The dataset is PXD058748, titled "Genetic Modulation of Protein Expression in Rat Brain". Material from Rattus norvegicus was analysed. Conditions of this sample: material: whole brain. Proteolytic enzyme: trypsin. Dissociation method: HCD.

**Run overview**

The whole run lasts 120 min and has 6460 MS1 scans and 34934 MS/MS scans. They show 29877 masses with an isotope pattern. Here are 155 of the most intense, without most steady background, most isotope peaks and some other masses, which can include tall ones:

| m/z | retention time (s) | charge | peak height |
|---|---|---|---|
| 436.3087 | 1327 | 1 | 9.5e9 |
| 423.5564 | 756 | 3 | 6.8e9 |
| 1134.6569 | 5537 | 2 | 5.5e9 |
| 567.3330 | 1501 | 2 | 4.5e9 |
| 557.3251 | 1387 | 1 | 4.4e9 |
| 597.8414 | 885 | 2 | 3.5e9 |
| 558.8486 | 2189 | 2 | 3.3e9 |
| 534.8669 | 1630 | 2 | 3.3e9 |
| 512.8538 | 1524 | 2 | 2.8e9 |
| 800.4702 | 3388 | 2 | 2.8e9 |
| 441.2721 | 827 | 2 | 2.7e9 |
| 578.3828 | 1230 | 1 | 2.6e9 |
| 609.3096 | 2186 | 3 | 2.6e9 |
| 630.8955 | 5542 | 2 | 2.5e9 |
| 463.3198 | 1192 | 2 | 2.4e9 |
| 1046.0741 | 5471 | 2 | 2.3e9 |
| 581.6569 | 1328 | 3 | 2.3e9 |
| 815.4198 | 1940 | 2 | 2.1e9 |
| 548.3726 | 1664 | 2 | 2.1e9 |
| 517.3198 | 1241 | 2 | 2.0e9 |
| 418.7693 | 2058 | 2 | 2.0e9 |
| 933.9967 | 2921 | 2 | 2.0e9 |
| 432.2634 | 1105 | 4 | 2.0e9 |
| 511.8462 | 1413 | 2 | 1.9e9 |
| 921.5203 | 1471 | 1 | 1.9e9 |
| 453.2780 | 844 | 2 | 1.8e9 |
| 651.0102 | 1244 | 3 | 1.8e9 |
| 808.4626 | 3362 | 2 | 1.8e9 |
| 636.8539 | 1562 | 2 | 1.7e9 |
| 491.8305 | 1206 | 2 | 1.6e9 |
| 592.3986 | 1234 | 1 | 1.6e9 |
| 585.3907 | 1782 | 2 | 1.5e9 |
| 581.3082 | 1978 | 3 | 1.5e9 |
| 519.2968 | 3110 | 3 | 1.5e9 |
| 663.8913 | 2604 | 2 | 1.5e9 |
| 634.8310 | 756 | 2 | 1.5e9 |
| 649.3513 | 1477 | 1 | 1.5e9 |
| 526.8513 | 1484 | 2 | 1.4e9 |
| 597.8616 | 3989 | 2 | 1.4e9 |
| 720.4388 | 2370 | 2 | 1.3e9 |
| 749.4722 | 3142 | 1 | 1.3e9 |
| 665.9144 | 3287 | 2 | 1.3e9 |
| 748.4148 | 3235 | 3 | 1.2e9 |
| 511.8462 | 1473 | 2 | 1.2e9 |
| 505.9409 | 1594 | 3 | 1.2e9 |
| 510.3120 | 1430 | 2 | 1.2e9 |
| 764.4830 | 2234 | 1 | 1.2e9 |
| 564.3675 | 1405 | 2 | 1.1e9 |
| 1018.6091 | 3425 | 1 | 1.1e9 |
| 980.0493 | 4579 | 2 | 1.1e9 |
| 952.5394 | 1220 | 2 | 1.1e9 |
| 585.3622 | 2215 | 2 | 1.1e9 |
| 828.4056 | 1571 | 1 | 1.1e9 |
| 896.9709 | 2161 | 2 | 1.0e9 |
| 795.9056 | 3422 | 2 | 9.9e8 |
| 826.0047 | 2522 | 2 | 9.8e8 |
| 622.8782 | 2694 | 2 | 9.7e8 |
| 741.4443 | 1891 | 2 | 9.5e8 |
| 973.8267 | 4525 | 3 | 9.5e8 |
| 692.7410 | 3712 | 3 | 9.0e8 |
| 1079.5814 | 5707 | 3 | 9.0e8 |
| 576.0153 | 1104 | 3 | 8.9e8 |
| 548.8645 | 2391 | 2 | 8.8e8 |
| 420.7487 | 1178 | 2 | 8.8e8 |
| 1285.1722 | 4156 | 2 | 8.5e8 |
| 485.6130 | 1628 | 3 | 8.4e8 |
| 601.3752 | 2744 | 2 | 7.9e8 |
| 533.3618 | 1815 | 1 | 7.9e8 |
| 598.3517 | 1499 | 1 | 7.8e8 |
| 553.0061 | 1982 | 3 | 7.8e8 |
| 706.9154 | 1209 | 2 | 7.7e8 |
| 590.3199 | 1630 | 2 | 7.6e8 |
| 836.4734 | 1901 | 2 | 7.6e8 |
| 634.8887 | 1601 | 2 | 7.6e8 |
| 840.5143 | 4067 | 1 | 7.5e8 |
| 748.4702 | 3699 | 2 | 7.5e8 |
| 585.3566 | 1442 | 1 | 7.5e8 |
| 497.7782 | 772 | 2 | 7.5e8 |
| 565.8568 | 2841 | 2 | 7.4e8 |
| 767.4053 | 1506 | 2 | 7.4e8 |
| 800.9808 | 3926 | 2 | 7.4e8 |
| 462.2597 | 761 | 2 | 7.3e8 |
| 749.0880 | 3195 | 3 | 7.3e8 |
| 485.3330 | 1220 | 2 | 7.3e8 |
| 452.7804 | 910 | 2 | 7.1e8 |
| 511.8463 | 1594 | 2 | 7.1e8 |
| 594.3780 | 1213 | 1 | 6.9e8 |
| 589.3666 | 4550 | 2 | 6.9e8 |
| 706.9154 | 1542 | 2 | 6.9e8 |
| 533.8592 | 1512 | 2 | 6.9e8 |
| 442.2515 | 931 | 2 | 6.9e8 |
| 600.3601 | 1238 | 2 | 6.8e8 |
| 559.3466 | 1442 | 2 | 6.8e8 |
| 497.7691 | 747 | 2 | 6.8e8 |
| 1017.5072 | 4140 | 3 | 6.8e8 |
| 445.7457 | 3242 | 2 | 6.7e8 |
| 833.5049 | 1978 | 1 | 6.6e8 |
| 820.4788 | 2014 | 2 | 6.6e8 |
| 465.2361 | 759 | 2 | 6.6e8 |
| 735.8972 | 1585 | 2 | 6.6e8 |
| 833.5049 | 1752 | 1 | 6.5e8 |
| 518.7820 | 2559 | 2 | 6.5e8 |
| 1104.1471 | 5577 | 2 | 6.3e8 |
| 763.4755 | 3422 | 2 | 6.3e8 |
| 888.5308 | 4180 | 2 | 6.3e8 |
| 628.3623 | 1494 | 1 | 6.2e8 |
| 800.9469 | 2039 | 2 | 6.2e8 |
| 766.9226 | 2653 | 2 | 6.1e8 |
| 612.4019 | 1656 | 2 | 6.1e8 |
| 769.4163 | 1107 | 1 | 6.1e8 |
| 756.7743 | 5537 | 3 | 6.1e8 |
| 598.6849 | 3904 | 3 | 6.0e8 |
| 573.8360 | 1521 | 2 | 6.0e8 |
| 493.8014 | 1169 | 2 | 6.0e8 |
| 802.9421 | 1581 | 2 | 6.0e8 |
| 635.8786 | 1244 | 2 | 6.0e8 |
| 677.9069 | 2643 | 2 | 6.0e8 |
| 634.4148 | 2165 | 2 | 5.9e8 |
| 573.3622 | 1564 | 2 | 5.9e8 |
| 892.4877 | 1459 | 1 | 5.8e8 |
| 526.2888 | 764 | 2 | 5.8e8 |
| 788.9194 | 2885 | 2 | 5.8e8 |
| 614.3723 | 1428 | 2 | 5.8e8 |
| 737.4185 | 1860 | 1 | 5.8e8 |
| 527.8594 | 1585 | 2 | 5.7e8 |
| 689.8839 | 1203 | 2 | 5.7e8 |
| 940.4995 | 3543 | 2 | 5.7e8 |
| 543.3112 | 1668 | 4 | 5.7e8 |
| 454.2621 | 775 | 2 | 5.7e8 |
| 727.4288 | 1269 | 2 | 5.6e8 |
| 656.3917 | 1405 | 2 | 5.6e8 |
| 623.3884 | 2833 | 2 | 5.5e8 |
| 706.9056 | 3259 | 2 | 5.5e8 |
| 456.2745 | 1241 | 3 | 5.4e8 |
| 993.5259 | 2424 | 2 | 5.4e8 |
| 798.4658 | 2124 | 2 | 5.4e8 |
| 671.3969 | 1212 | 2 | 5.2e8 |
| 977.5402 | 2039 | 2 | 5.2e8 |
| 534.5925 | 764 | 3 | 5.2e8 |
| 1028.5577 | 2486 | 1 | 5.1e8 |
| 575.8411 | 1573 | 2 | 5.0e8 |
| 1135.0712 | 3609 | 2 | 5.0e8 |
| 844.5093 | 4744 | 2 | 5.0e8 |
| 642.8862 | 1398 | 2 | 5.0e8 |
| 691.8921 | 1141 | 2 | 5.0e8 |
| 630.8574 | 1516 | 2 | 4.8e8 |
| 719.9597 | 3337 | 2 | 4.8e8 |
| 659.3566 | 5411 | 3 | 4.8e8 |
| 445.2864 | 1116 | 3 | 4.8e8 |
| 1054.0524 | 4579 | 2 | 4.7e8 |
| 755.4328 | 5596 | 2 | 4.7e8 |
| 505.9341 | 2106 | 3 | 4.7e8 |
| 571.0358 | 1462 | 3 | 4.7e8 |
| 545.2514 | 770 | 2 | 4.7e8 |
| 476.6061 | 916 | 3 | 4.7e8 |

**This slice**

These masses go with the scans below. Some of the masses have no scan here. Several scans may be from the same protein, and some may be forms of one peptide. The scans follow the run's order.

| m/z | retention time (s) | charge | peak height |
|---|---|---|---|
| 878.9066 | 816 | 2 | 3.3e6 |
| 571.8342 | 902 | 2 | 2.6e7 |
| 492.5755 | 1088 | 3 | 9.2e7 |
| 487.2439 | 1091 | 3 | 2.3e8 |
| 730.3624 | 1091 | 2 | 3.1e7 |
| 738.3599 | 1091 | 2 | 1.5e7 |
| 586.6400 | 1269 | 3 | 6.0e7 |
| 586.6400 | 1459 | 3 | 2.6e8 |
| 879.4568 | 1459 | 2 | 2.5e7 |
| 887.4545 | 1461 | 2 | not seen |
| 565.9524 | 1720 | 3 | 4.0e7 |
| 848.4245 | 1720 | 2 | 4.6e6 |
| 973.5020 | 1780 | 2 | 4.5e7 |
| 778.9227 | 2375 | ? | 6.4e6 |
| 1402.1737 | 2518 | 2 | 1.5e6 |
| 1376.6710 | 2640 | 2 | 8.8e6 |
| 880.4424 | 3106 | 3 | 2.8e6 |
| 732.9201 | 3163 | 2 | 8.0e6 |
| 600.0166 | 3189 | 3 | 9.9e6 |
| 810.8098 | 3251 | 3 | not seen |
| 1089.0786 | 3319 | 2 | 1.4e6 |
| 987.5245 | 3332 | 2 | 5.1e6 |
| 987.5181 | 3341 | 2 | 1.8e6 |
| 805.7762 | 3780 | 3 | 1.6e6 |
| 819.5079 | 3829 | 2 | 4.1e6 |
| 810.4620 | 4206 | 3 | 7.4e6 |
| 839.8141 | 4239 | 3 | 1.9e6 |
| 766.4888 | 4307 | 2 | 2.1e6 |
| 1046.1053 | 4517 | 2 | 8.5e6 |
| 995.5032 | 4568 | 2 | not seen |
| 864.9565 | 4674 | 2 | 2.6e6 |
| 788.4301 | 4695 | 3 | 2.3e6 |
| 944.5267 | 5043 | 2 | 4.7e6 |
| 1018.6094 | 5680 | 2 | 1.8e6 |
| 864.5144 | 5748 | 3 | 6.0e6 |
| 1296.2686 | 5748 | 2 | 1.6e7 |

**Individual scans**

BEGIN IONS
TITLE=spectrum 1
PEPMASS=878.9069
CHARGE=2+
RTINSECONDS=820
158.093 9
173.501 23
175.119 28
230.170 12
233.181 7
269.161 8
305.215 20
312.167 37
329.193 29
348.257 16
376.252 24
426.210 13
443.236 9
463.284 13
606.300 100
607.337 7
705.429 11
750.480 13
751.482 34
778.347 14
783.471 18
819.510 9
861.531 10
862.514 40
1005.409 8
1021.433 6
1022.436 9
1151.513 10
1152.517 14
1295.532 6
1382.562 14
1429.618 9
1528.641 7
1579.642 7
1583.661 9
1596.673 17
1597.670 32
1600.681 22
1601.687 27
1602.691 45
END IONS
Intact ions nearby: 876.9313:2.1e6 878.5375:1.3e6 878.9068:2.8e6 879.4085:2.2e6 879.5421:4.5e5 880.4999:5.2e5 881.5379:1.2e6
First choice: (tmtpro)-ASGSENEGDYNPGR
Confidence in the match: confident, 99%
From: DNA topoisomerase 2 (Top2b, A0A8I5Y7L4)
Annotation: 175.119 = y1, 329.193 = y3, 443.236 = y4, 606.300 = y5, 778.347 = y7, 1021.433 = y9, 376.252 = b1, 463.284 = b2, 607.337 = b4, 1151.513 = b9, 158.093 = y1-NH3, 312.167 = y3-NH3, 426.210 = y4-NH3, 348.257 = a1, 305.215 = cleaved tag

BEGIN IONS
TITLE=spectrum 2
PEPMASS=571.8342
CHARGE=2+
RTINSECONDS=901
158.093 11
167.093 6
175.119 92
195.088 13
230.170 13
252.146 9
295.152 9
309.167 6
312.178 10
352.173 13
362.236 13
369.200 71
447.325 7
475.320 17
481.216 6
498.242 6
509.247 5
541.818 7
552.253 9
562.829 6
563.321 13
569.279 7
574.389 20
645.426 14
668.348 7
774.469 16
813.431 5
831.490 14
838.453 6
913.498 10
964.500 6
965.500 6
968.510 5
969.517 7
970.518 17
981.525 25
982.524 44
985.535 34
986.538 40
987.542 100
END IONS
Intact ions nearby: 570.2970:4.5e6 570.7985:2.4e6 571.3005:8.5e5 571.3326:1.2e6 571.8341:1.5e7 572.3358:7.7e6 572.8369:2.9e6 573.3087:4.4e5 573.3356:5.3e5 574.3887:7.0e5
First choice: (tmtpro)-GLVAEGHR
Confidence in the match: confident, 99%
From: Vinculin (Vcl, P85972)
Annotation: 175.119 = y1, 312.178 = y2, 369.200 = y3, 498.242 = y4, 569.279 = y5, 668.348 = y6, 362.236 = b1, 475.320 = b2, 574.389 = b3, 645.426 = b4, 774.469 = b5, 831.490 = b6, 158.093 = y1-NH3, 295.152 = y2-NH3, 352.173 = y3-NH3, 481.216 = y4-NH3, 552.253 = y5-NH3, 447.325 = a2, 562.829 = prec-H2O(2+), 563.321 = prec-NH3(2+), 167.093 = int. GH-CO, 195.088 = int. GH

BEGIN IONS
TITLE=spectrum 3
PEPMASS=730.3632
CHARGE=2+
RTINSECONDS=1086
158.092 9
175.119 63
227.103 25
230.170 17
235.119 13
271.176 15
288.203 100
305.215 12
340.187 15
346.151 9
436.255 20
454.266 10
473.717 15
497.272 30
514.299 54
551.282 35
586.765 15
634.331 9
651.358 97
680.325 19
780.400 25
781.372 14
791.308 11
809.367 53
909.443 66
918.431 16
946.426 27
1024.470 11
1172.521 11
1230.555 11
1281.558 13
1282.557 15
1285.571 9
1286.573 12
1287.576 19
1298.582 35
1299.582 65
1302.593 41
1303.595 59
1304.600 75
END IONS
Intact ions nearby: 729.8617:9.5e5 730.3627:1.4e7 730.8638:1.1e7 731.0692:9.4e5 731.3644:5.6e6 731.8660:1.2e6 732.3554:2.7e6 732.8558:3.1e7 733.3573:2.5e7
First choice: (tmtpro)-MDEEHPELR
Confidence in the match: confident, 99%
From: Secernin-1 (Scrn1, Q6AY84)
Annotation: 175.119 = y1, 288.203 = y2, 514.299 = y4, 651.358 = y5, 780.400 = y6, 909.443 = y7, 1024.470 = y8, 436.255 = b1, 551.282 = b2, 680.325 = b3, 809.367 = b4, 946.426 = b5, 473.717 = b5(2+), 1172.521 = b7, 586.765 = b7(2+), 158.092 = y1-NH3, 271.176 = y2-NH3, 497.272 = y4-NH3, 634.331 = y5-NH3, 781.372 = a4, 918.431 = a5, 227.103 = int. PE, 235.119 = int. HP, 340.187 = int. PEL, 305.215 = cleaved tag

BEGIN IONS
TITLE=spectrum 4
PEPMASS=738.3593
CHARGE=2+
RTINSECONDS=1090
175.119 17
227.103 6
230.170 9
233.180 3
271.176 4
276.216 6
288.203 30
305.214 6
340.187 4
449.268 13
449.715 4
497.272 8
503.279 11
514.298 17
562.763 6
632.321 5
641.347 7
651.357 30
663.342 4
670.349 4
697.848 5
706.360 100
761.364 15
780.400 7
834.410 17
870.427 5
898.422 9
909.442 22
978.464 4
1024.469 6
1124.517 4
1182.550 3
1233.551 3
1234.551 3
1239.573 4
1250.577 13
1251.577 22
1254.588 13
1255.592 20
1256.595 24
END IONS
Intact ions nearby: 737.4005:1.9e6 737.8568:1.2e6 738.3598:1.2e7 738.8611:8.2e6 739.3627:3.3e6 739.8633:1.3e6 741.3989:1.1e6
Compared with scan 3, this peptide measures about 15.99 Da heavier. Recurring here: scan 3's y1, y2, y4, y5, y6, y7 and y8.
First choice: (tmtpro)-M(ox)DEEHPELR
Confidence in the match: confident, 99%
From: Secernin-1 (Scrn1, Q6AY84)
Annotation: 175.119 = y1, 288.203 = y2, 514.298 = y4, 651.357 = y5, 780.400 = y6, 909.442 = y7, 1024.469 = y8, 271.176 = y2-NH3, 497.272 = y4-NH3, 503.279 = b2-CH4SO, 632.321 = b3-CH4SO, 761.364 = b4-CH4SO, 898.422 = b5-CH4SO, 1124.517 = b7-CH4SO, 706.360 = prec-CH4SO(2+), 340.187 = int. PEL, 305.214 = cleaved tag

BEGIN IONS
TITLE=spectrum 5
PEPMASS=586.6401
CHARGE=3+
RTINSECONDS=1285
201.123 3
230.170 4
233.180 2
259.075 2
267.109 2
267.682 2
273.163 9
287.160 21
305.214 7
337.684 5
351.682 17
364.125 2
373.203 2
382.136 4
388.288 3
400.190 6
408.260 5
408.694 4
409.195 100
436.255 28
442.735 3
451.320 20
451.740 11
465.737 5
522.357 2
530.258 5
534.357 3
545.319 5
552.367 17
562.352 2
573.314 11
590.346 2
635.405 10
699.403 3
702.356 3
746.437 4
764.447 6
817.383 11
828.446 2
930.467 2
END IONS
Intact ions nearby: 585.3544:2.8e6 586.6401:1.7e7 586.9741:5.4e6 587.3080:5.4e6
First choice: (tmtpro)-MHEDIEM(ox)TK(tmtpro)
Confidence in the match: confident, 99%
From: Excitatory amino acid transporter 2 (Slc1a2, P31596)
Annotation: 451.320 = y1, 552.367 = y2, 699.403 = y3, 828.446 = y4, 436.255 = b1, 573.314 = b2, 287.160 = b2(2+), 702.356 = b3, 351.682 = b3(2+), 817.383 = b4, 409.195 = b4(2+), 930.467 = b5, 465.737 = b5(2+), 530.258 = b6(2+), 534.357 = y2-H2O, 267.682 = y2-H2O(2+), 635.405 = y3-CH4SO, 764.447 = y4-CH4SO, 400.190 = b4-H2O(2+), 408.260 = a1, 545.319 = a2, 267.109 = int. HE, 364.125 = int. HED-H2O, 382.136 = int. HED, 305.214 = cleaved tag

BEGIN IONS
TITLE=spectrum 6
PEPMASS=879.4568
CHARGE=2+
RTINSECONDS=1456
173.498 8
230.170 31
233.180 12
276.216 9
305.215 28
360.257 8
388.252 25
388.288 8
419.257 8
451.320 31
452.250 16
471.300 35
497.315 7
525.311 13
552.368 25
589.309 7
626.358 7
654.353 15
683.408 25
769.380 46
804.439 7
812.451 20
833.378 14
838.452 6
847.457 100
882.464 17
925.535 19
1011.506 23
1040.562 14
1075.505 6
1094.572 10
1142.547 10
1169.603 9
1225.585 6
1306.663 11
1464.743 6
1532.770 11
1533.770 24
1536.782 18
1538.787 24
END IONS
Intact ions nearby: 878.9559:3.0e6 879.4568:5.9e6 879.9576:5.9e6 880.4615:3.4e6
First choice: (tmtpro)-M(ox)HEDIEMTK(tmtpro)
Confidence in the match: confident, 99%
From: Excitatory amino acid transporter 2 (Slc1a2, P31596)
Annotation: 451.320 = y1, 552.368 = y2, 683.408 = y3, 812.451 = y4, 925.535 = y5, 1040.562 = y6, 1169.603 = y7, 1306.663 = y8, 452.250 = b1, 589.309 = b2, 833.378 = b4, 1075.505 = b6, 525.311 = b2-CH4SO, 654.353 = b3-CH4SO, 769.380 = b4-CH4SO, 882.464 = b5-CH4SO, 1011.506 = b6-CH4SO, 1142.547 = b7-CH4SO, 847.457 = prec-CH4SO(2+), 305.215 = cleaved tag

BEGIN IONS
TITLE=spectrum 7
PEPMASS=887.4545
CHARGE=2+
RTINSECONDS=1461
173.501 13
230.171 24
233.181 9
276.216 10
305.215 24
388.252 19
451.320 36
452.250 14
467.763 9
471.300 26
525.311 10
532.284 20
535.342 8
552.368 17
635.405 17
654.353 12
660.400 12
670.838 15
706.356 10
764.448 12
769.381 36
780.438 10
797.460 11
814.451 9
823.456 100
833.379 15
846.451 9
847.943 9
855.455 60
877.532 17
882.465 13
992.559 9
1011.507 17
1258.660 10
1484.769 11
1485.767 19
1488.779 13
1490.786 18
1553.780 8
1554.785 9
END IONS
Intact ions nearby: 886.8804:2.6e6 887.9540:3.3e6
Relative to scan 6, this peptide measures about 16.00 Da heavier. Recurring here: that scan's b1, b4, y1 and y2.
First choice: (tmtpro)-M(ox)HEDIEM(ox)TK(tmtpro)
Confidence in the match: probable, 90%
From: Excitatory amino acid transporter 2 (Slc1a2, P31596)
Annotation: 451.320 = y1, 552.368 = y2, 452.250 = b1, 833.379 = b4, 535.342 = y2-NH3, 635.405 = y3-CH4SO, 764.448 = y4-CH4SO, 877.532 = y5-CH4SO, 992.559 = y6-CH4SO, 1258.660 = y8-CH4SO, 525.311 = b2-CH4SO, 654.353 = b3-CH4SO, 769.381 = b4-CH4SO, 882.465 = b5-CH4SO, 1011.507 = b6-CH4SO, 855.455 = prec-CH4SO(2+), 305.215 = cleaved tag

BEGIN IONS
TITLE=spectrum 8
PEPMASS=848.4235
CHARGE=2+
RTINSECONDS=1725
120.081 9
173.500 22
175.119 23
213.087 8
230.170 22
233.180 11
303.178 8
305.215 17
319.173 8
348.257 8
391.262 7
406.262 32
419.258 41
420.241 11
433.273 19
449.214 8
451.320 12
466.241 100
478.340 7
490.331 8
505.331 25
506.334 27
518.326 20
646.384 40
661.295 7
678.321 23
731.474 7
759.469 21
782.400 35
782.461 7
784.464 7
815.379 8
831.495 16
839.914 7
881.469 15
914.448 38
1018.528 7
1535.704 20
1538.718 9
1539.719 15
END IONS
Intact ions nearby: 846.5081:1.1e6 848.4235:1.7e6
First choice: (tmtpro)-NFTDVHPDYGAR
Confidence in the match: confident, 99%
From: Catalase (Cat, P04762)
Annotation: 175.119 = y1, 303.178 = y3, 466.241 = y4, 678.321 = y6, 815.379 = y7, 914.448 = y8, 419.258 = b1, 782.400 = b4, 881.469 = b5, 1018.528 = b6, 449.214 = y4-NH3, 661.295 = y6-NH3, 391.262 = a1, 839.914 = prec-NH3(2+), 213.087 = int. PD, 120.081 = F immonium, 305.215 = cleaved tag

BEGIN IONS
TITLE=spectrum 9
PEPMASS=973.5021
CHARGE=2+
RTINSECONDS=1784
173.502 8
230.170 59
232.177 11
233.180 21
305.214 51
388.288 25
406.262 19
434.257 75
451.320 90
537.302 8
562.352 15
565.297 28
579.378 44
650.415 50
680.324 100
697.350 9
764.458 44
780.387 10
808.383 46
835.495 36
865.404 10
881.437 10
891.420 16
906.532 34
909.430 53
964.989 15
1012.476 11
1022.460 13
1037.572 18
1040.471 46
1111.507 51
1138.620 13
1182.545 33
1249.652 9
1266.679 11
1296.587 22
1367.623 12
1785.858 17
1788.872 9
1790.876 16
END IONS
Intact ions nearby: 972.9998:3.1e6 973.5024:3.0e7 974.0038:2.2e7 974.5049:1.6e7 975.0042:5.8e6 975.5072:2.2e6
First choice: (tmtpro)-EMDQTMAANAQK(tmtpro)
Confidence in the match: confident, 99%
From: UMP-CMP kinase (Cmpk1, Q4KM73)
Annotation: 451.320 = y1, 579.378 = y2, 650.415 = y3, 764.458 = y4, 835.495 = y5, 906.532 = y6, 1037.572 = y7, 1138.620 = y8, 1266.679 = y9, 434.257 = b1, 565.297 = b2, 680.324 = b3, 808.383 = b4, 909.430 = b5, 1040.471 = b6, 1111.507 = b7, 1182.545 = b8, 1296.587 = b9, 1367.623 = b10, 562.352 = y2-NH3, 1249.652 = y9-NH3, 891.420 = b5-H2O, 1022.460 = b6-H2O, 406.262 = a1, 537.302 = a2, 780.387 = a4, 881.437 = a5, 1012.476 = a6, 964.989 = prec-NH3(2+), 305.214 = cleaved tag

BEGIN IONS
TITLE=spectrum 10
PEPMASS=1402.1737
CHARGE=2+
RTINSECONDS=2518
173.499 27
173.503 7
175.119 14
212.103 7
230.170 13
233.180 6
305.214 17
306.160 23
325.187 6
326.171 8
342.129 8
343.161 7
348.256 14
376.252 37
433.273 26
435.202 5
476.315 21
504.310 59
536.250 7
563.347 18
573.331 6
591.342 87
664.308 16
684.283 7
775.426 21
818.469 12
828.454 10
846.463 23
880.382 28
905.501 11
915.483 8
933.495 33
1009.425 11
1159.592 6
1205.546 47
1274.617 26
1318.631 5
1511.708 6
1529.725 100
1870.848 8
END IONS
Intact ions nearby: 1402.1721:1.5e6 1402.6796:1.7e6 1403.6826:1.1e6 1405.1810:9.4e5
First choice: (tmtpro)-AGASPSASPEDPNLPVESEQTEMR
Confidence in the match: confident, 99%
From: Regulator of G-protein signaling 20 (Rgs20, A6JFI9)
Annotation: 175.119 = y1, 306.160 = y2, 435.202 = y3, 536.250 = y4, 664.308 = y5, 880.382 = y7, 1009.425 = y8, 1205.546 = y10, 1318.631 = y11, 1529.725 = y13, 1870.848 = y16, 376.252 = b1, 433.273 = b2, 504.310 = b3, 591.342 = b4, 775.426 = b6, 846.463 = b7, 933.495 = b8, 1159.592 = b10, 1274.617 = b11, 1511.708 = y13-H2O, 573.331 = b4-H2O, 828.454 = b7-H2O, 915.483 = b8-H2O, 348.256 = a1, 476.315 = a3, 563.347 = a4, 818.469 = a7, 905.501 = a8, 212.103 = int. PN, 325.187 = int. PNL, 326.171 = int. PVE, 342.129 = int. PED, 343.161 = int. ASPS, 305.214 = cleaved tag

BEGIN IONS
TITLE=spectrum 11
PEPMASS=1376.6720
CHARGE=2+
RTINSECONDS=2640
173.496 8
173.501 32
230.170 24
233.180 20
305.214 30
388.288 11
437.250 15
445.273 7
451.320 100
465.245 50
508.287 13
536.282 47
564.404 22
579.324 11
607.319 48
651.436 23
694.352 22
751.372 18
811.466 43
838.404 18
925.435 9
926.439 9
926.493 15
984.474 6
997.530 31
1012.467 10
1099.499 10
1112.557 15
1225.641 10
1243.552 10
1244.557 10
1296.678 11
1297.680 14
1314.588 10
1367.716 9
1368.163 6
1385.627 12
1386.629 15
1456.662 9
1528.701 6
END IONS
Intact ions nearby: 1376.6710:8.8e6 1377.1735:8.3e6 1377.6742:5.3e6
First choice: (tmtpro)-C(cam)AASGSSSSGSAAAALDADC(cam)SLK(tmtpro)
Confidence in the match: confident, 99%
From: Lysophosphatidylserine lipase ABHD12 (Abhd12, Q6AYT7)
Annotation: 451.320 = y1, 564.404 = y2, 651.436 = y3, 811.466 = y4, 926.493 = y5, 997.530 = y6, 1112.557 = y7, 1225.641 = y8, 1296.678 = y9, 1367.716 = y10, 465.245 = b1, 536.282 = b2, 607.319 = b3, 694.352 = b4, 751.372 = b5, 838.404 = b6, 925.435 = b7, 1012.467 = b8, 1099.499 = b9, 1243.552 = b11, 1314.588 = b12, 1385.627 = b13, 1456.662 = b14, 437.250 = a1, 508.287 = a2, 579.324 = a3, 984.474 = a8, 1368.163 = prec-NH3(2+), 305.214 = cleaved tag, 926.439 = b7 isotope, 1244.557 = b11 isotope, 1297.680 = y9 isotope, 1386.629 = b13 isotope

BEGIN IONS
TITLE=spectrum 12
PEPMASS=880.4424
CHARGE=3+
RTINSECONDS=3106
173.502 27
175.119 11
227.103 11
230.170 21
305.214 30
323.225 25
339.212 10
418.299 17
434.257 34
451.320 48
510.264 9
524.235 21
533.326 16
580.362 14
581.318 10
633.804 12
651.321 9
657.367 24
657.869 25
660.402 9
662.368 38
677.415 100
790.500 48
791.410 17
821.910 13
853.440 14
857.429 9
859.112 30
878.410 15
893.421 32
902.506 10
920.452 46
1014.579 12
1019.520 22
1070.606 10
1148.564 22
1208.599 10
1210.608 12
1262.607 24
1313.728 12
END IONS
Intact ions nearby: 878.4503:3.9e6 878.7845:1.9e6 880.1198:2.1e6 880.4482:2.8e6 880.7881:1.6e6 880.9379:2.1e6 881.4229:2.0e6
First choice: (tmtpro)-EVEEEVENPEM(ox)VDLPEK(tmtpro)
Confidence in the match: confident, 99%
From: Metastasis-associated protein MTA1 (Mta1, Q62599)
Annotation: 451.320 = y1, 580.362 = y2, 677.415 = y3, 339.212 = y3(2+), 790.500 = y4, 434.257 = b1, 533.326 = b2, 662.368 = b3, 791.410 = b4, 920.452 = b5, 1019.520 = b6, 1148.564 = b7, 1262.607 = b8, 1313.728 = y9-CH4SO, 859.112 = prec-CH4SO(3+), 227.103 = int. PE, 305.214 = cleaved tag

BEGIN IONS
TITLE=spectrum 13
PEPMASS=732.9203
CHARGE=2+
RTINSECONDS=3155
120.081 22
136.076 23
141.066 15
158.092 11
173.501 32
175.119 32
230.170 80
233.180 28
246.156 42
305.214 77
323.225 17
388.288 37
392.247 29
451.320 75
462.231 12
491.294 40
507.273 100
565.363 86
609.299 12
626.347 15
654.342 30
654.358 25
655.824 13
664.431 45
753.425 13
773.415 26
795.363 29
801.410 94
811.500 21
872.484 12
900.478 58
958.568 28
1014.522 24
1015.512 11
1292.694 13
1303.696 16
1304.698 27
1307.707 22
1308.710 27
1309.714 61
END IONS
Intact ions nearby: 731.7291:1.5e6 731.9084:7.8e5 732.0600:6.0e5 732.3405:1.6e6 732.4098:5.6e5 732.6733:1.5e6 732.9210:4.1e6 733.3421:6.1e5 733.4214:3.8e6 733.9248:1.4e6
First choice: (tmtpro)-SDFFVNK(tmtpro)
Confidence in the match: confident, 99%
From: Probable E3 ubiquitin-protein ligase HERC4 (Herc4, Q5PQN1)
Annotation: 451.320 = y1, 565.363 = y2, 664.431 = y3, 811.500 = y4, 958.568 = y5, 392.247 = b1, 507.273 = b2, 654.342 = b3, 801.410 = b4, 900.478 = b5, 1014.522 = b6, 626.347 = a3, 773.415 = a4, 872.484 = a5, 120.081 = F immonium, 305.214 = cleaved tag

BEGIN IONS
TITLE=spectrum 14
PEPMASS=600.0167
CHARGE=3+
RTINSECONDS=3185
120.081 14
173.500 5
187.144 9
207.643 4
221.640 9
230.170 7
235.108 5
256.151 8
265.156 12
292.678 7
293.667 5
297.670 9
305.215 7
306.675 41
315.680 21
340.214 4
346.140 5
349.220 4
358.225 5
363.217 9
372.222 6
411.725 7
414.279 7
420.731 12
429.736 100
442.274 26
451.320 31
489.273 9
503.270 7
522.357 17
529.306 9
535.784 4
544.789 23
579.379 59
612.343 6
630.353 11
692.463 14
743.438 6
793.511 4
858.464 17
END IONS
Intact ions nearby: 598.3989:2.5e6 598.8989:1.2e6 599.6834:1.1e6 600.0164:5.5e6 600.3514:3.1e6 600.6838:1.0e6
First choice: (tmtpro)-HSTLDFTLGAK(tmtpro)
Confidence in the match: confident, 99%
From: Spermine synthase (Sms, Q3MIE9)
Annotation: 451.320 = y1, 522.357 = y2, 579.379 = y3, 692.463 = y4, 793.511 = y5, 442.274 = b1, 221.640 = b1(2+), 529.306 = b2, 265.156 = b2(2+), 630.353 = b3, 315.680 = b3(2+), 743.438 = b4, 372.222 = b4(2+), 858.464 = b5, 429.736 = b5(2+), 503.270 = b6(2+), 256.151 = b2-H2O(2+), 612.343 = b3-H2O, 306.675 = b3-H2O(2+), 363.217 = b4-H2O(2+), 420.731 = b5-H2O(2+), 544.789 = b7-H2O(2+), 414.279 = a1, 120.081 = F immonium, 305.215 = cleaved tag

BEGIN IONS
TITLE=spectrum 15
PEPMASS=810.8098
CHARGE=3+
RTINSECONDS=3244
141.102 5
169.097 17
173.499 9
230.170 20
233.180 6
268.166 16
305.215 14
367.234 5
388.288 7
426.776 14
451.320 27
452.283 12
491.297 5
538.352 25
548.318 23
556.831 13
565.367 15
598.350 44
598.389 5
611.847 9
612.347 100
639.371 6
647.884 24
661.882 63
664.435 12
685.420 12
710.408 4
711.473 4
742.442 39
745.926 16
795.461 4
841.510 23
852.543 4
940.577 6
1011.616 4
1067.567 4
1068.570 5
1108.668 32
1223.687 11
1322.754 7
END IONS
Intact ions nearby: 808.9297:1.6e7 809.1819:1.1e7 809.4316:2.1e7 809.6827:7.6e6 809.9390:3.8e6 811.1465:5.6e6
First choice: (tmtpro)-K(tmtpro)DENQVPAVVGFSK(tmtpro)
Confidence in the match: confident, 99%
From: Nidogen-1 (Nid1, P08460)
Annotation: 451.320 = y1, 538.352 = y2, 685.420 = y3, 742.442 = y4, 841.510 = y5, 940.577 = y6, 1011.616 = y7, 1108.668 = y8, 852.543 = b2, 426.776 = b2(2+), 491.297 = b3(2+), 548.318 = b4(2+), 1223.687 = b5, 612.347 = b5(2+), 1322.754 = b6, 661.882 = b6(2+), 710.408 = b7(2+), 745.926 = b8(2+), 795.461 = b9(2+), 141.102 = int. PA-CO, 169.097 = int. PA, 268.166 = int. VPA, 367.234 = int. VPAV, 305.215 = cleaved tag

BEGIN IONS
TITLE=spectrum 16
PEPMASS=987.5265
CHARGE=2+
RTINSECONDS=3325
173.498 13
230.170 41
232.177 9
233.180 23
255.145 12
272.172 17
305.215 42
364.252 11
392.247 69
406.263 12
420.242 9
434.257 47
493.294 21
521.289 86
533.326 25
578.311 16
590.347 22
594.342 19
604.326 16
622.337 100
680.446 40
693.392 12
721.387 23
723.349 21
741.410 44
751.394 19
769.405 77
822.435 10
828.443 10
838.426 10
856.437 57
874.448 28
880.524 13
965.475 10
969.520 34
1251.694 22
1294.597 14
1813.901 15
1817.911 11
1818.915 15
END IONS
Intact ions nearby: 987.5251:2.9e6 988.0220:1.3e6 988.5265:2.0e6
First choice: (tmtpro)-SESDLEEAEPVVIPR
Confidence in the match: probable, 90%
From: DNA topoisomerase 2 (Top2b, A0A8I5Y7L4)
Annotation: 272.172 = y2, 680.446 = y6, 880.524 = y8, 1251.694 = y11, 392.247 = b1, 521.289 = b2, 723.349 = b4, 965.475 = b6, 1294.597 = b9, 255.145 = y2-NH3, 364.252 = a1, 493.294 = a2, 305.215 = cleaved tag

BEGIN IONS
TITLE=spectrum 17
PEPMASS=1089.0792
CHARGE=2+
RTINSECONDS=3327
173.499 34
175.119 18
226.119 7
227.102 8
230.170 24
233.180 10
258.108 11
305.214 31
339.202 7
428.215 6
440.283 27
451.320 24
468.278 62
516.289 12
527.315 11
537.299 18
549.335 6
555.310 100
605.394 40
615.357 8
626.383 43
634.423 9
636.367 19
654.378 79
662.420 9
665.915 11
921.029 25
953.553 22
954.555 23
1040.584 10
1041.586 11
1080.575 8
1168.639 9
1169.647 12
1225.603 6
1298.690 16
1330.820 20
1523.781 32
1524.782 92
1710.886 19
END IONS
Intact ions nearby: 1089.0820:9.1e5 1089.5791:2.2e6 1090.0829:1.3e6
First choice: (tmtpro)-YSVPEEQSPGALVGNVAR
Confidence in the match: confident, 99%
From: Cadherin-related neuronal receptor c2 (Pcdhac2, Q767H7)
Annotation: 175.119 = y1, 516.289 = y5, 615.357 = y6, 953.553 = y10, 1040.584 = y11, 1168.639 = y12, 1523.781 = y15, 468.278 = b1, 555.310 = b2, 654.378 = b3, 537.299 = b2-H2O, 636.367 = b3-H2O, 440.283 = a1, 527.315 = a2, 626.383 = a3, 1080.575 = prec-NH3(2+), 226.119 = int. PGA, 227.102 = int. PE, 258.108 = int. EQ, 339.202 = int. PGAL, 305.214 = cleaved tag, 954.555 = y10 isotope, 1041.586 = y11 isotope, 1169.647 = y12 isotope

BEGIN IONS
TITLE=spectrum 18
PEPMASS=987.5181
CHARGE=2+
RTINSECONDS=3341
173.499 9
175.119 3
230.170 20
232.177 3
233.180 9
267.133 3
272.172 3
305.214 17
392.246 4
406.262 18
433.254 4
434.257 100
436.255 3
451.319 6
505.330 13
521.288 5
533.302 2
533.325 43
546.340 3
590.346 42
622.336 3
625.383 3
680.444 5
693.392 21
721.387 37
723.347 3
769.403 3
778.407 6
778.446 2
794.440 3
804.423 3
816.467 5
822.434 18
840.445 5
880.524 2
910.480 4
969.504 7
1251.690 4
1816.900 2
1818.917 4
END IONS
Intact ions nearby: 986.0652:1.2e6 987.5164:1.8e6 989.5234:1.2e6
The same precursor as scan 16 and at about the same time. Shared peaks include that scan's b1, b2, b4, y2, y6, y8 and y11.
First choice: (tmtpro)-SESDLEEAEPVVIPR
Confidence in the match: probable, 90%
From: DNA topoisomerase 2 (Top2b, A0A8I5Y7L4)
Annotation: 175.119 = y1, 272.172 = y2, 680.444 = y6, 880.524 = y8, 1251.690 = y11, 392.246 = b1, 521.288 = b2, 723.347 = b4, 305.214 = cleaved tag

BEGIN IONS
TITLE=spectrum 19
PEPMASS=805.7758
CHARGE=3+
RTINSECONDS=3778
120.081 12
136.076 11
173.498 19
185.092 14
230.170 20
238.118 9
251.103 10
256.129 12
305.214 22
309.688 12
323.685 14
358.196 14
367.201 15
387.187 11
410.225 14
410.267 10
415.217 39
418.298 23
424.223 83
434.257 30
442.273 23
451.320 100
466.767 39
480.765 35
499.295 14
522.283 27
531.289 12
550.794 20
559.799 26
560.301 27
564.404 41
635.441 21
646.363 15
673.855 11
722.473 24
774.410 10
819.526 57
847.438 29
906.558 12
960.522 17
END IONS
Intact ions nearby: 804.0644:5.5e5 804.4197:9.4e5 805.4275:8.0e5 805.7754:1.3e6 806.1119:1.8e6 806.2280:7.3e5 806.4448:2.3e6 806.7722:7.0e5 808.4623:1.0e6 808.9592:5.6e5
First choice: (tmtpro)-HGFSNITGIDYSPSAIK(tmtpro)
Confidence in the match: confident, 99%
From: EEF1A lysine methyltransferase 2 (Eef1akmt2, A0A8I5ZLB6)
Annotation: 451.320 = y1, 564.404 = y2, 635.441 = y3, 722.473 = y4, 819.526 = y5, 410.267 = y5(2+), 906.558 = y6, 442.273 = b1, 499.295 = b2, 646.363 = b3, 323.685 = b3(2+), 367.201 = b4(2+), 847.438 = b5, 424.223 = b5(2+), 960.522 = b6, 480.765 = b6(2+), 531.289 = b7(2+), 559.799 = b8(2+), 673.855 = b10(2+), 358.196 = b4-H2O(2+), 415.217 = b5-H2O(2+), 522.283 = b7-H2O(2+), 550.794 = b8-H2O(2+), 185.092 = int. SP, 238.118 = int. PSA-H2O, 251.103 = int. YS, 256.129 = int. PSA, 387.187 = int. TGID, 120.081 = F immonium, 136.076 = Y immonium, 305.214 = cleaved tag, 560.301 = b8(2+) isotope

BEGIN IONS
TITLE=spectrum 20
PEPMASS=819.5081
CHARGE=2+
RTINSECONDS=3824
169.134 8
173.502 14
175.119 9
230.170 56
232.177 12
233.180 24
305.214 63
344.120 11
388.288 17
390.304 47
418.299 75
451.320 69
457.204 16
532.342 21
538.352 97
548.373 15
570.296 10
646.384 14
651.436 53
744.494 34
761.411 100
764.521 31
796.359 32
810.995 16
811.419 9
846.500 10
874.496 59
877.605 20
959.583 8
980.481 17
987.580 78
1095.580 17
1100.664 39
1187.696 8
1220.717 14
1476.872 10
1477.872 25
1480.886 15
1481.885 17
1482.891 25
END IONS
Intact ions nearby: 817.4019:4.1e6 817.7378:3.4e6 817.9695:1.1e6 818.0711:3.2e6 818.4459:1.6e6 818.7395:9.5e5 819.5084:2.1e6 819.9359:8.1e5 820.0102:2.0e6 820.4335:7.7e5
First choice: (tmtpro)-INNDLLISK(tmtpro)
Confidence in the match: confident, 99%
From: Major facilitator superfamily domain-containing protein 6 (Mfsd6, A6INV8)
Annotation: 451.320 = y1, 538.352 = y2, 651.436 = y3, 764.521 = y4, 877.605 = y5, 1220.717 = y8, 418.299 = b1, 532.342 = b2, 646.384 = b3, 761.411 = b4, 874.496 = b5, 987.580 = b6, 1100.664 = b7, 1187.696 = b8, 390.304 = a1, 846.500 = a5, 959.583 = a6, 810.995 = prec-NH3(2+), 344.120 = int. NND, 457.204 = int. NNDL, 305.214 = cleaved tag

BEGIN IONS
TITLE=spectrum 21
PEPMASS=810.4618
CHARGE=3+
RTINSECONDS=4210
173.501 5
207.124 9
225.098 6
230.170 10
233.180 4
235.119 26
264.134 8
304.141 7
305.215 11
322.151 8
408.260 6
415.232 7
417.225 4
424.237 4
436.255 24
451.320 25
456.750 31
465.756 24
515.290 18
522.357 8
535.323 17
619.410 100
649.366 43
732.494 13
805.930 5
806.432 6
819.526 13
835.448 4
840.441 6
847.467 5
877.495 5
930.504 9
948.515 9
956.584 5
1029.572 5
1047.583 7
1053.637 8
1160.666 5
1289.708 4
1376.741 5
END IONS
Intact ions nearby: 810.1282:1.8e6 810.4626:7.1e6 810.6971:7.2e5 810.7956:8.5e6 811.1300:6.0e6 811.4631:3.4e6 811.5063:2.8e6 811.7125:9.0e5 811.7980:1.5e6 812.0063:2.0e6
First choice: (tmtpro)-MVNPTTVLESPHSLPAK(tmtpro)
Confidence in the match: confident, 99%
From: E3 ubiquitin-protein ligase HUWE1 (Huwe1, P51593)
Annotation: 451.320 = y1, 522.357 = y2, 619.410 = y3, 732.494 = y4, 819.526 = y5, 956.584 = y6, 1053.637 = y7, 436.255 = b1, 535.323 = b2, 649.366 = b3, 847.467 = b5, 948.515 = b6, 1047.583 = b7, 1160.666 = b8, 1289.708 = b9, 1376.741 = b10, 805.930 = b12(2+), 930.504 = b6-H2O, 1029.572 = b7-H2O, 840.441 = b13-H2O(2+), 408.260 = a1, 207.124 = int. PH-CO, 225.098 = int. HS, 235.119 = int. PH, 304.141 = int. SPH-H2O, 322.151 = int. SPH, 305.215 = cleaved tag, 806.432 = b12(2+) isotope

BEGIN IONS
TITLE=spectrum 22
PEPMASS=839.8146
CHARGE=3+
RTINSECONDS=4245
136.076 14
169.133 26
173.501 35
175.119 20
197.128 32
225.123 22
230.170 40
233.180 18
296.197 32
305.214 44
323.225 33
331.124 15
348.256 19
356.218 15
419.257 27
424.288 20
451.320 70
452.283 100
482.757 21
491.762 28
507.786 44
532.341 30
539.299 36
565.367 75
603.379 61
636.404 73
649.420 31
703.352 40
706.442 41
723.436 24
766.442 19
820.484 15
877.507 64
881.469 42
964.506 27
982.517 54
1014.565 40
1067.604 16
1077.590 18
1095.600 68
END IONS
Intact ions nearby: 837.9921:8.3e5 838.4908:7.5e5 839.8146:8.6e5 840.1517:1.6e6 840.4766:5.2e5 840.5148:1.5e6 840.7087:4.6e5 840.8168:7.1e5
First choice: (tmtpro)-NLAYDTLPVVIHGNGPTK(tmtpro)
Confidence in the match: confident, 99%
From: Procollagen-lysine,2-oxoglutarate 5-dioxygenase 1 (Plod1, Q63321)
Annotation: 451.320 = y1, 649.420 = y3, 706.442 = y4, 820.484 = y5, 877.507 = y6, 1014.565 = y7, 507.786 = y7(2+), 419.257 = b1, 532.341 = b2, 603.379 = b3, 766.442 = b4, 881.469 = b5, 982.517 = b6, 1095.600 = b7, 964.506 = b6-H2O, 1077.590 = b7-H2O, 1067.604 = a7, 169.133 = int. PV-CO, 197.128 = int. PV, 296.197 = int. PVV, 136.076 = Y immonium, 305.214 = cleaved tag

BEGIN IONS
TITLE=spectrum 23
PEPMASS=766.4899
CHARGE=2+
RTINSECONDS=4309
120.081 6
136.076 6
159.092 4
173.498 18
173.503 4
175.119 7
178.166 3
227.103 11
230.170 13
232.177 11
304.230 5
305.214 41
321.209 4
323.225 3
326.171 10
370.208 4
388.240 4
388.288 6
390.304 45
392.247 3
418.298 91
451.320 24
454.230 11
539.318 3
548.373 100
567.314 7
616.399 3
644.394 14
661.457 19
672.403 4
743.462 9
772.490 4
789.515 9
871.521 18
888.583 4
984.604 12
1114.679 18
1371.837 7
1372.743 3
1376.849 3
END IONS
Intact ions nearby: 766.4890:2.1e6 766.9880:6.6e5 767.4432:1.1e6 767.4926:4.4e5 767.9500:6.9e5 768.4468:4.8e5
First choice: (tmtpro)-IPEVQLPK(tmtpro)
Confidence in the match: possible, 50%
Other contenders: (tmtpro)-LPEVQLPK(tmtpro) (possible, 50%)
Mass alone cannot separate the I and L versions.
From: Periaxin (Prx, Q63425)
Annotation (first sequence): 451.320 = y1, 548.373 = y2, 661.457 = y3, 789.515 = y4, 888.583 = y5, 1114.679 = y7, 418.298 = b1, 644.394 = b3, 743.462 = b4, 871.521 = b5, 984.604 = b6, 772.490 = y4-NH3, 390.304 = a1, 616.399 = a3, 227.103 = int. PE, 326.171 = int. PEV, 454.230 = int. PEVQ, 567.314 = int. PEVQL, 305.214 = cleaved tag

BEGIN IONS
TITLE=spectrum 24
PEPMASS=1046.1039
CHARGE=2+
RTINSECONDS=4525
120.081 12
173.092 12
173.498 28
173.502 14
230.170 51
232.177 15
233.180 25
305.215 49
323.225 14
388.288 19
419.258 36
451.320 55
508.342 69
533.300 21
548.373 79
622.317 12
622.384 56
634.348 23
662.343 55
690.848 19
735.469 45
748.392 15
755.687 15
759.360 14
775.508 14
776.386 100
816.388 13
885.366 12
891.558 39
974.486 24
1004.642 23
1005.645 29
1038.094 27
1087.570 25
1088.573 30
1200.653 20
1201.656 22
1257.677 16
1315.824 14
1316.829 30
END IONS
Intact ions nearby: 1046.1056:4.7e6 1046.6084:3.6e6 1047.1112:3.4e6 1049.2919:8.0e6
First choice: (tmtpro)-NNENPTLLGVLNGK(tmtpro)
Confidence in the match: confident, 99%
From: 1-acyl-sn-glycerol-3-phosphate acyltransferase delta (Agpat4, Q924S1)
Annotation: 451.320 = y1, 508.342 = y2, 622.384 = y3, 735.469 = y4, 891.558 = y6, 1004.642 = y7, 1315.824 = y10, 419.258 = b1, 533.300 = b2, 662.343 = b3, 776.386 = b4, 974.486 = b6, 1087.570 = b7, 1200.653 = b8, 1257.677 = b9, 759.360 = b4-NH3, 634.348 = a3, 748.392 = a4, 305.215 = cleaved tag, 1005.645 = y7 isotope, 1088.573 = b7 isotope, 1201.656 = b8 isotope

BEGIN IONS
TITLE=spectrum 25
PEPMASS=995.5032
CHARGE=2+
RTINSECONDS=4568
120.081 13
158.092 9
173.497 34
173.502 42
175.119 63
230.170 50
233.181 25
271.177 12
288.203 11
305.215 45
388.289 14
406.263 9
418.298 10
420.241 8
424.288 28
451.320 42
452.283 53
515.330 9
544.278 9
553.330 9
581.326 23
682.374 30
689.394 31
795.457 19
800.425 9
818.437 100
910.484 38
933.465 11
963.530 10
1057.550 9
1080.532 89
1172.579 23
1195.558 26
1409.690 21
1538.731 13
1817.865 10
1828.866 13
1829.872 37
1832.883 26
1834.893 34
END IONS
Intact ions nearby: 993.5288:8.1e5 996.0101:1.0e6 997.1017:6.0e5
First choice: (tmtpro)-FETIDFDESSGAVLR
Confidence in the match: confident, 99%
From: Receptor-type tyrosine-protein phosphatase S (Ptprs, Q64605)
Annotation: 175.119 = y1, 288.203 = y2, 515.330 = y5, 689.394 = y7, 818.437 = y8, 933.465 = y9, 1080.532 = y10, 1195.558 = y11, 1409.690 = y13, 1538.731 = y14, 452.283 = b1, 581.326 = b2, 682.374 = b3, 795.457 = b4, 910.484 = b5, 1057.550 = b6, 1172.579 = b7, 158.092 = y1-NH3, 271.177 = y2-NH3, 800.425 = y8-H2O, 424.288 = a1, 553.330 = a2, 120.081 = F immonium, 305.215 = cleaved tag

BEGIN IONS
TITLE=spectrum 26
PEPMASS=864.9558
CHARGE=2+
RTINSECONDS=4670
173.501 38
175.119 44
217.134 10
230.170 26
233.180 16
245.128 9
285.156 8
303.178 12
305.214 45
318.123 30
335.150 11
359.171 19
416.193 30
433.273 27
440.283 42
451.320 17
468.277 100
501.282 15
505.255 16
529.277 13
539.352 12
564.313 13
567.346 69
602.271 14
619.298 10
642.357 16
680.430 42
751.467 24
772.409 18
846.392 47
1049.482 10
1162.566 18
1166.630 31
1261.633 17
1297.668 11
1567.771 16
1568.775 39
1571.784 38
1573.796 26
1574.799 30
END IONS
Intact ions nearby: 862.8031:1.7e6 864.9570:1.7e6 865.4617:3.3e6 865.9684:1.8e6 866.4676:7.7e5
First choice: (tmtpro)-YVLADPFNGIC(cam)R
Confidence in the match: confident, 99%
From: Major facilitator superfamily domain-containing protein 6 (Mfsd6, A6INV8)
Annotation: 175.119 = y1, 335.150 = y2, 505.255 = y4, 619.298 = y5, 1049.482 = y9, 1162.566 = y10, 1261.633 = y11, 468.277 = b1, 567.346 = b2, 680.430 = b3, 751.467 = b4, 318.123 = y2-NH3, 602.271 = y5-NH3, 846.392 = y7-NH3, 440.283 = a1, 539.352 = a2, 217.134 = int. PF-CO, 245.128 = int. PF, 285.156 = int. NGI, 359.171 = int. PFN, 416.193 = int. PFNG, 529.277 = int. PFNGI, 305.214 = cleaved tag

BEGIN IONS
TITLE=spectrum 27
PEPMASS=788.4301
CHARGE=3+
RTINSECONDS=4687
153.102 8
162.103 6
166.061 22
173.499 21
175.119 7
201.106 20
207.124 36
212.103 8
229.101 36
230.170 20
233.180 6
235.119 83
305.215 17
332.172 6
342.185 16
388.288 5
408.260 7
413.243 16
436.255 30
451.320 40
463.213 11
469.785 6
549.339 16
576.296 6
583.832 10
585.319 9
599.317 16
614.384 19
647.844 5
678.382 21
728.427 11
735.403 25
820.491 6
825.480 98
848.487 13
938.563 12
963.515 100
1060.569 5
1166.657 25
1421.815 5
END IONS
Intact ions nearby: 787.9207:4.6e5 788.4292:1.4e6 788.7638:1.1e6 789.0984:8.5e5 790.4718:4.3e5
First choice: (tmtpro)-MLEGLDPHPMLPNYK(tmtpro)
Confidence in the match: confident, 99%
From: DNA topoisomerase 2 (Top2b, A0A8I5Y7L4)
Annotation: 451.320 = y1, 614.384 = y2, 728.427 = y3, 825.480 = y4, 413.243 = y4(2+), 938.563 = y5, 469.785 = y5(2+), 1166.657 = y7, 583.832 = y7(2+), 436.255 = b1, 549.339 = b2, 678.382 = b3, 735.403 = b4, 848.487 = b5, 963.515 = b6, 1060.569 = b7, 599.317 = b8(2+), 647.844 = b9(2+), 408.260 = a1, 820.491 = a5, 201.106 = int. PM-CO, 207.124 = int. PH-CO, 212.103 = int. PN, 229.101 = int. PM, 235.119 = int. PH, 332.172 = int. PHP, 342.185 = int. PML, 463.213 = int. PHPM, 576.296 = int. PHPML, 305.215 = cleaved tag

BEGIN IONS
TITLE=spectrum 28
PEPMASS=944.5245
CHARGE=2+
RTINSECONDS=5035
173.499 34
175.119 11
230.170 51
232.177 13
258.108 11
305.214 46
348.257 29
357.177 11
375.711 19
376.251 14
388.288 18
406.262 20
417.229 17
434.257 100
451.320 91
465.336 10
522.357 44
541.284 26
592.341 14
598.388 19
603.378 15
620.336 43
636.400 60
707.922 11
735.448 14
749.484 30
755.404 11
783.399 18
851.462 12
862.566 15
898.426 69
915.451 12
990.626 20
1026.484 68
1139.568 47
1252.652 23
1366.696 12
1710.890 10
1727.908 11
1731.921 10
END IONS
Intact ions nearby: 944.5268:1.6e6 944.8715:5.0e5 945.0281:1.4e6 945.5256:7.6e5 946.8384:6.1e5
First choice: (tmtpro)-EWYDQLLNAK(tmtpro)
Confidence in the match: confident, 99%
From: BAI1-associated protein 3 (Baiap3, A0ABK0LCH6)
Annotation: 451.320 = y1, 522.357 = y2, 636.400 = y3, 749.484 = y4, 862.566 = y5, 990.626 = y6, 434.257 = b1, 620.336 = b2, 783.399 = b3, 898.426 = b4, 1026.484 = b5, 1139.568 = b6, 1252.652 = b7, 1366.696 = b8, 406.262 = a1, 592.341 = a2, 755.404 = a3, 357.177 = int. DQL, 305.214 = cleaved tag

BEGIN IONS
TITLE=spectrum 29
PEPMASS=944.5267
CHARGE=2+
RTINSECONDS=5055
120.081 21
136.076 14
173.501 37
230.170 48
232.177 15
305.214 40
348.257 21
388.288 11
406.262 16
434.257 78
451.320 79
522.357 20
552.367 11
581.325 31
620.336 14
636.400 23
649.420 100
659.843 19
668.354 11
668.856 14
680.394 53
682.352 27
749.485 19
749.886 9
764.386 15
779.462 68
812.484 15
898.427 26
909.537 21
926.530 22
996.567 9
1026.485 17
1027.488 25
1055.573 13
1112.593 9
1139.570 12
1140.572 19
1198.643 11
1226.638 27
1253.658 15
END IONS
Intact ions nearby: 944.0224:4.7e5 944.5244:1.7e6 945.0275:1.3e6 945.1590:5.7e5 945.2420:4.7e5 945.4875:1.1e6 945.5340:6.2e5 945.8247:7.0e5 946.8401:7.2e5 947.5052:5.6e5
The same precursor as scan 28 and at about the same time. The peaks in common include scan 28's b2, b4, b5, b6, y1, y2, y3 and y4.
First choice: (tmtpro)-EWYDQLLNAK(tmtpro)
Confidence in the match: confident, 99%
From: BAI1-associated protein 3 (Baiap3, A0ABK0LCH6)
Annotation: 451.320 = y1, 522.357 = y2, 636.400 = y3, 749.485 = y4, 434.257 = b1, 620.336 = b2, 898.427 = b4, 1026.485 = b5, 1139.570 = b6, 406.262 = a1, 136.076 = Y immonium, 305.214 = cleaved tag

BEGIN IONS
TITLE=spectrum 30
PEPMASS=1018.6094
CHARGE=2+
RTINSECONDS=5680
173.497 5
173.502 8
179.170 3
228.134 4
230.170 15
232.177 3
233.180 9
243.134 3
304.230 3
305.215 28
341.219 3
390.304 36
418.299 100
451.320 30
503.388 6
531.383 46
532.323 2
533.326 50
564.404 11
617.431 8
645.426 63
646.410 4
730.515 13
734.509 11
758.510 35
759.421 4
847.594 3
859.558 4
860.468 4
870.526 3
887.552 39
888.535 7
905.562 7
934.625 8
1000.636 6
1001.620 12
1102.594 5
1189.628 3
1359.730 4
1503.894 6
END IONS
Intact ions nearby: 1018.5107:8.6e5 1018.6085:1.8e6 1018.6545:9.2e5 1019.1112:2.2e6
First choice: (tmtpro)-LDPETLESLGLIK(tmtpro)
Confidence in the match: confident, 99%
From: THO complex subunit 2 (Thoc2, A0A0G2K8V3)
Annotation: 451.320 = y1, 564.404 = y2, 734.509 = y4, 847.594 = y5, 934.625 = y6, 1503.894 = y11, 418.299 = b1, 533.326 = b2, 759.421 = b4, 860.468 = b5, 1102.594 = b7, 1189.628 = b8, 1359.730 = b10, 390.304 = a1, 243.134 = int. LE, 305.215 = cleaved tag

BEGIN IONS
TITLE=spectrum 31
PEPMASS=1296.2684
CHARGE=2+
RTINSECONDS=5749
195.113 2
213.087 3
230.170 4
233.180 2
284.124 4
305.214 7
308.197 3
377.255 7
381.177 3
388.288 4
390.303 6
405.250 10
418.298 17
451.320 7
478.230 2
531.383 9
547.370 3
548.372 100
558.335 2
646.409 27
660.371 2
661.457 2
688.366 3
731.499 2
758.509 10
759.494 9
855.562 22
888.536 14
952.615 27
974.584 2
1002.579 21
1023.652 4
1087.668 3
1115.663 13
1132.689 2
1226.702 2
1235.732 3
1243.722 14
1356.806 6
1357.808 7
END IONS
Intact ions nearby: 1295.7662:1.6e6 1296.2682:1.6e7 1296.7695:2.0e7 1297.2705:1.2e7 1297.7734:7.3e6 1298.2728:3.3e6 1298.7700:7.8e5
First choice: (tmtpro)-LLDLENIQIPDAPPPIPK(tmtpro)
Confidence in the match: confident, 99%
From: Engulfment and cell motility 1 (Elmo1, D3ZY46)
Annotation: 451.320 = y1, 548.372 = y2, 661.457 = y3, 758.509 = y4, 855.562 = y5, 952.615 = y6, 1023.652 = y7, 1235.732 = y9, 418.298 = b1, 531.383 = b2, 646.409 = b3, 759.494 = b4, 888.536 = b5, 1002.579 = b6, 1115.663 = b7, 1243.722 = b8, 1356.806 = b9, 1226.702 = b8-NH3, 390.303 = a1, 731.499 = a4, 974.584 = a6, 1087.668 = a7, 195.113 = int. PP, 213.087 = int. PD, 284.124 = int. PDA, 308.197 = int. PPI, 381.177 = int. PDAP, 405.250 = int. PPPI, 478.230 = int. PDAPP, 305.214 = cleaved tag, 1357.808 = b9 isotope

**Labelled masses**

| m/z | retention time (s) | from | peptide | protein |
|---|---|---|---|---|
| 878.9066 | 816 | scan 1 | (tmtpro)-ASGSENEGDYNPGR | Top2b |
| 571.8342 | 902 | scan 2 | (tmtpro)-GLVAEGHR | Vcl |
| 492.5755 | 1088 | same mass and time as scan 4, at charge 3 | (tmtpro)-M(ox)DEEHPELR | Scrn1 |
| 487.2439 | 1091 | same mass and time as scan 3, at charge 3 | (tmtpro)-MDEEHPELR | Scrn1 |
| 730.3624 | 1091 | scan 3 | (tmtpro)-MDEEHPELR | Scrn1 |
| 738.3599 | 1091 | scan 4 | (tmtpro)-M(ox)DEEHPELR | Scrn1 |
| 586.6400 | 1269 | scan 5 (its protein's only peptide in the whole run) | (tmtpro)-MHEDIEM(ox)TK(tmtpro) | Slc1a2 (rests on one peptide) |
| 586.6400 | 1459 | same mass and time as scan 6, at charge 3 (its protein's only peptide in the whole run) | (tmtpro)-M(ox)HEDIEMTK(tmtpro) | Slc1a2 (rests on one peptide) |
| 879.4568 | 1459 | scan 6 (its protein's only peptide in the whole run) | (tmtpro)-M(ox)HEDIEMTK(tmtpro) | Slc1a2 (rests on one peptide) |
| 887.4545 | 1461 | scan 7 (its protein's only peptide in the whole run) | (tmtpro)-M(ox)HEDIEM(ox)TK(tmtpro) | Slc1a2 (rests on one peptide) |
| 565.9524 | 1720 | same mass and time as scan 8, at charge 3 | (tmtpro)-NFTDVHPDYGAR | Cat |
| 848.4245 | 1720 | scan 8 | (tmtpro)-NFTDVHPDYGAR | Cat |
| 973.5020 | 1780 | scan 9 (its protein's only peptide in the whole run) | (tmtpro)-EMDQTMAANAQK(tmtpro) | Cmpk1 (rests on one peptide) |
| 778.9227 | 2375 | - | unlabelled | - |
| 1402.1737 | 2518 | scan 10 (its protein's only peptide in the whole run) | (tmtpro)-AGASPSASPEDPNLPVESEQTEMR | Rgs20 (rests on one peptide) |
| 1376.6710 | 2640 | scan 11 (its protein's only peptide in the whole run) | (tmtpro)-C(cam)AASGSSSSGSAAAALDADC(cam)SLK(tmtpro) | Abhd12 (rests on one peptide) |
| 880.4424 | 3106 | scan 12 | (tmtpro)-EVEEEVENPEM(ox)VDLPEK(tmtpro) | Mta1 |
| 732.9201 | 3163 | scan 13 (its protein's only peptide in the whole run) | (tmtpro)-SDFFVNK(tmtpro) | Herc4 (rests on one peptide) |
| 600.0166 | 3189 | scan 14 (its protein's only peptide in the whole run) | (tmtpro)-HSTLDFTLGAK(tmtpro) | Sms (rests on one peptide) |
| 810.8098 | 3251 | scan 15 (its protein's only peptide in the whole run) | (tmtpro)-K(tmtpro)DENQVPAVVGFSK(tmtpro) | Nid1 (rests on one peptide) |
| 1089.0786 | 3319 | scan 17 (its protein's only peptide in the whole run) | (tmtpro)-YSVPEEQSPGALVGNVAR | Pcdhac2 (rests on one peptide) |
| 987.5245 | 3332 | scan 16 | (tmtpro)-SESDLEEAEPVVIPR | Top2b |
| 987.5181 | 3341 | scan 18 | (tmtpro)-SESDLEEAEPVVIPR | Top2b |
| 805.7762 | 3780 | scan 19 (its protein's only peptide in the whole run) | (tmtpro)-HGFSNITGIDYSPSAIK(tmtpro) | Eef1akmt2 (rests on one peptide) |
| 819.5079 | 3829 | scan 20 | (tmtpro)-INNDLLISK(tmtpro) | Mfsd6 |
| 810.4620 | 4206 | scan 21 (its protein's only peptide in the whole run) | (tmtpro)-MVNPTTVLESPHSLPAK(tmtpro) | Huwe1 (rests on one peptide) |
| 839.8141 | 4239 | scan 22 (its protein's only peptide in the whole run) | (tmtpro)-NLAYDTLPVVIHGNGPTK(tmtpro) | Plod1 (rests on one peptide) |
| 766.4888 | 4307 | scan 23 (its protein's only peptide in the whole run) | (tmtpro)-IPEVQLPK(tmtpro) (I or L uncertain) | Prx (rests on one peptide) |
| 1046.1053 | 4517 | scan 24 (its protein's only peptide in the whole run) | (tmtpro)-NNENPTLLGVLNGK(tmtpro) | Agpat4 (rests on one peptide) |
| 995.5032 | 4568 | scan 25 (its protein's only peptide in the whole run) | (tmtpro)-FETIDFDESSGAVLR | Ptprs (rests on one peptide) |
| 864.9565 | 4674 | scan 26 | (tmtpro)-YVLADPFNGIC(cam)R | Mfsd6 |
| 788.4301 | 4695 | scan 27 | (tmtpro)-MLEGLDPHPMLPNYK(tmtpro) | Top2b |
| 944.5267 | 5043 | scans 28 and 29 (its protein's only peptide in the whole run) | (tmtpro)-EWYDQLLNAK(tmtpro) | Baiap3 (rests on one peptide) |
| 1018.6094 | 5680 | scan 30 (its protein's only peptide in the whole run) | (tmtpro)-LDPETLESLGLIK(tmtpro) | Thoc2 (rests on one peptide) |
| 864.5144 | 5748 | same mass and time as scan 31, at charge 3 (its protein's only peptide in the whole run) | (tmtpro)-LLDLENIQIPDAPPPIPK(tmtpro) | Elmo1 (rests on one peptide) |
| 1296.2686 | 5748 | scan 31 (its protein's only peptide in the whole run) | (tmtpro)-LLDLENIQIPDAPPPIPK(tmtpro) | Elmo1 (rests on one peptide) |

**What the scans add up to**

- Scans 1, 16, 18 and 27: 3 peptides of DNA topoisomerase 2 (Top2b, A0A8I5Y7L4). These scans cover residues 888-902, 1330-1344 and 1538-1551 of its 1614 residues.
- Scans 20 and 26: 2 peptides of Major facilitator superfamily domain-containing protein 6 (Mfsd6, A6INV8). These scans cover residues 21-32 and 65-73 of its 794 residues.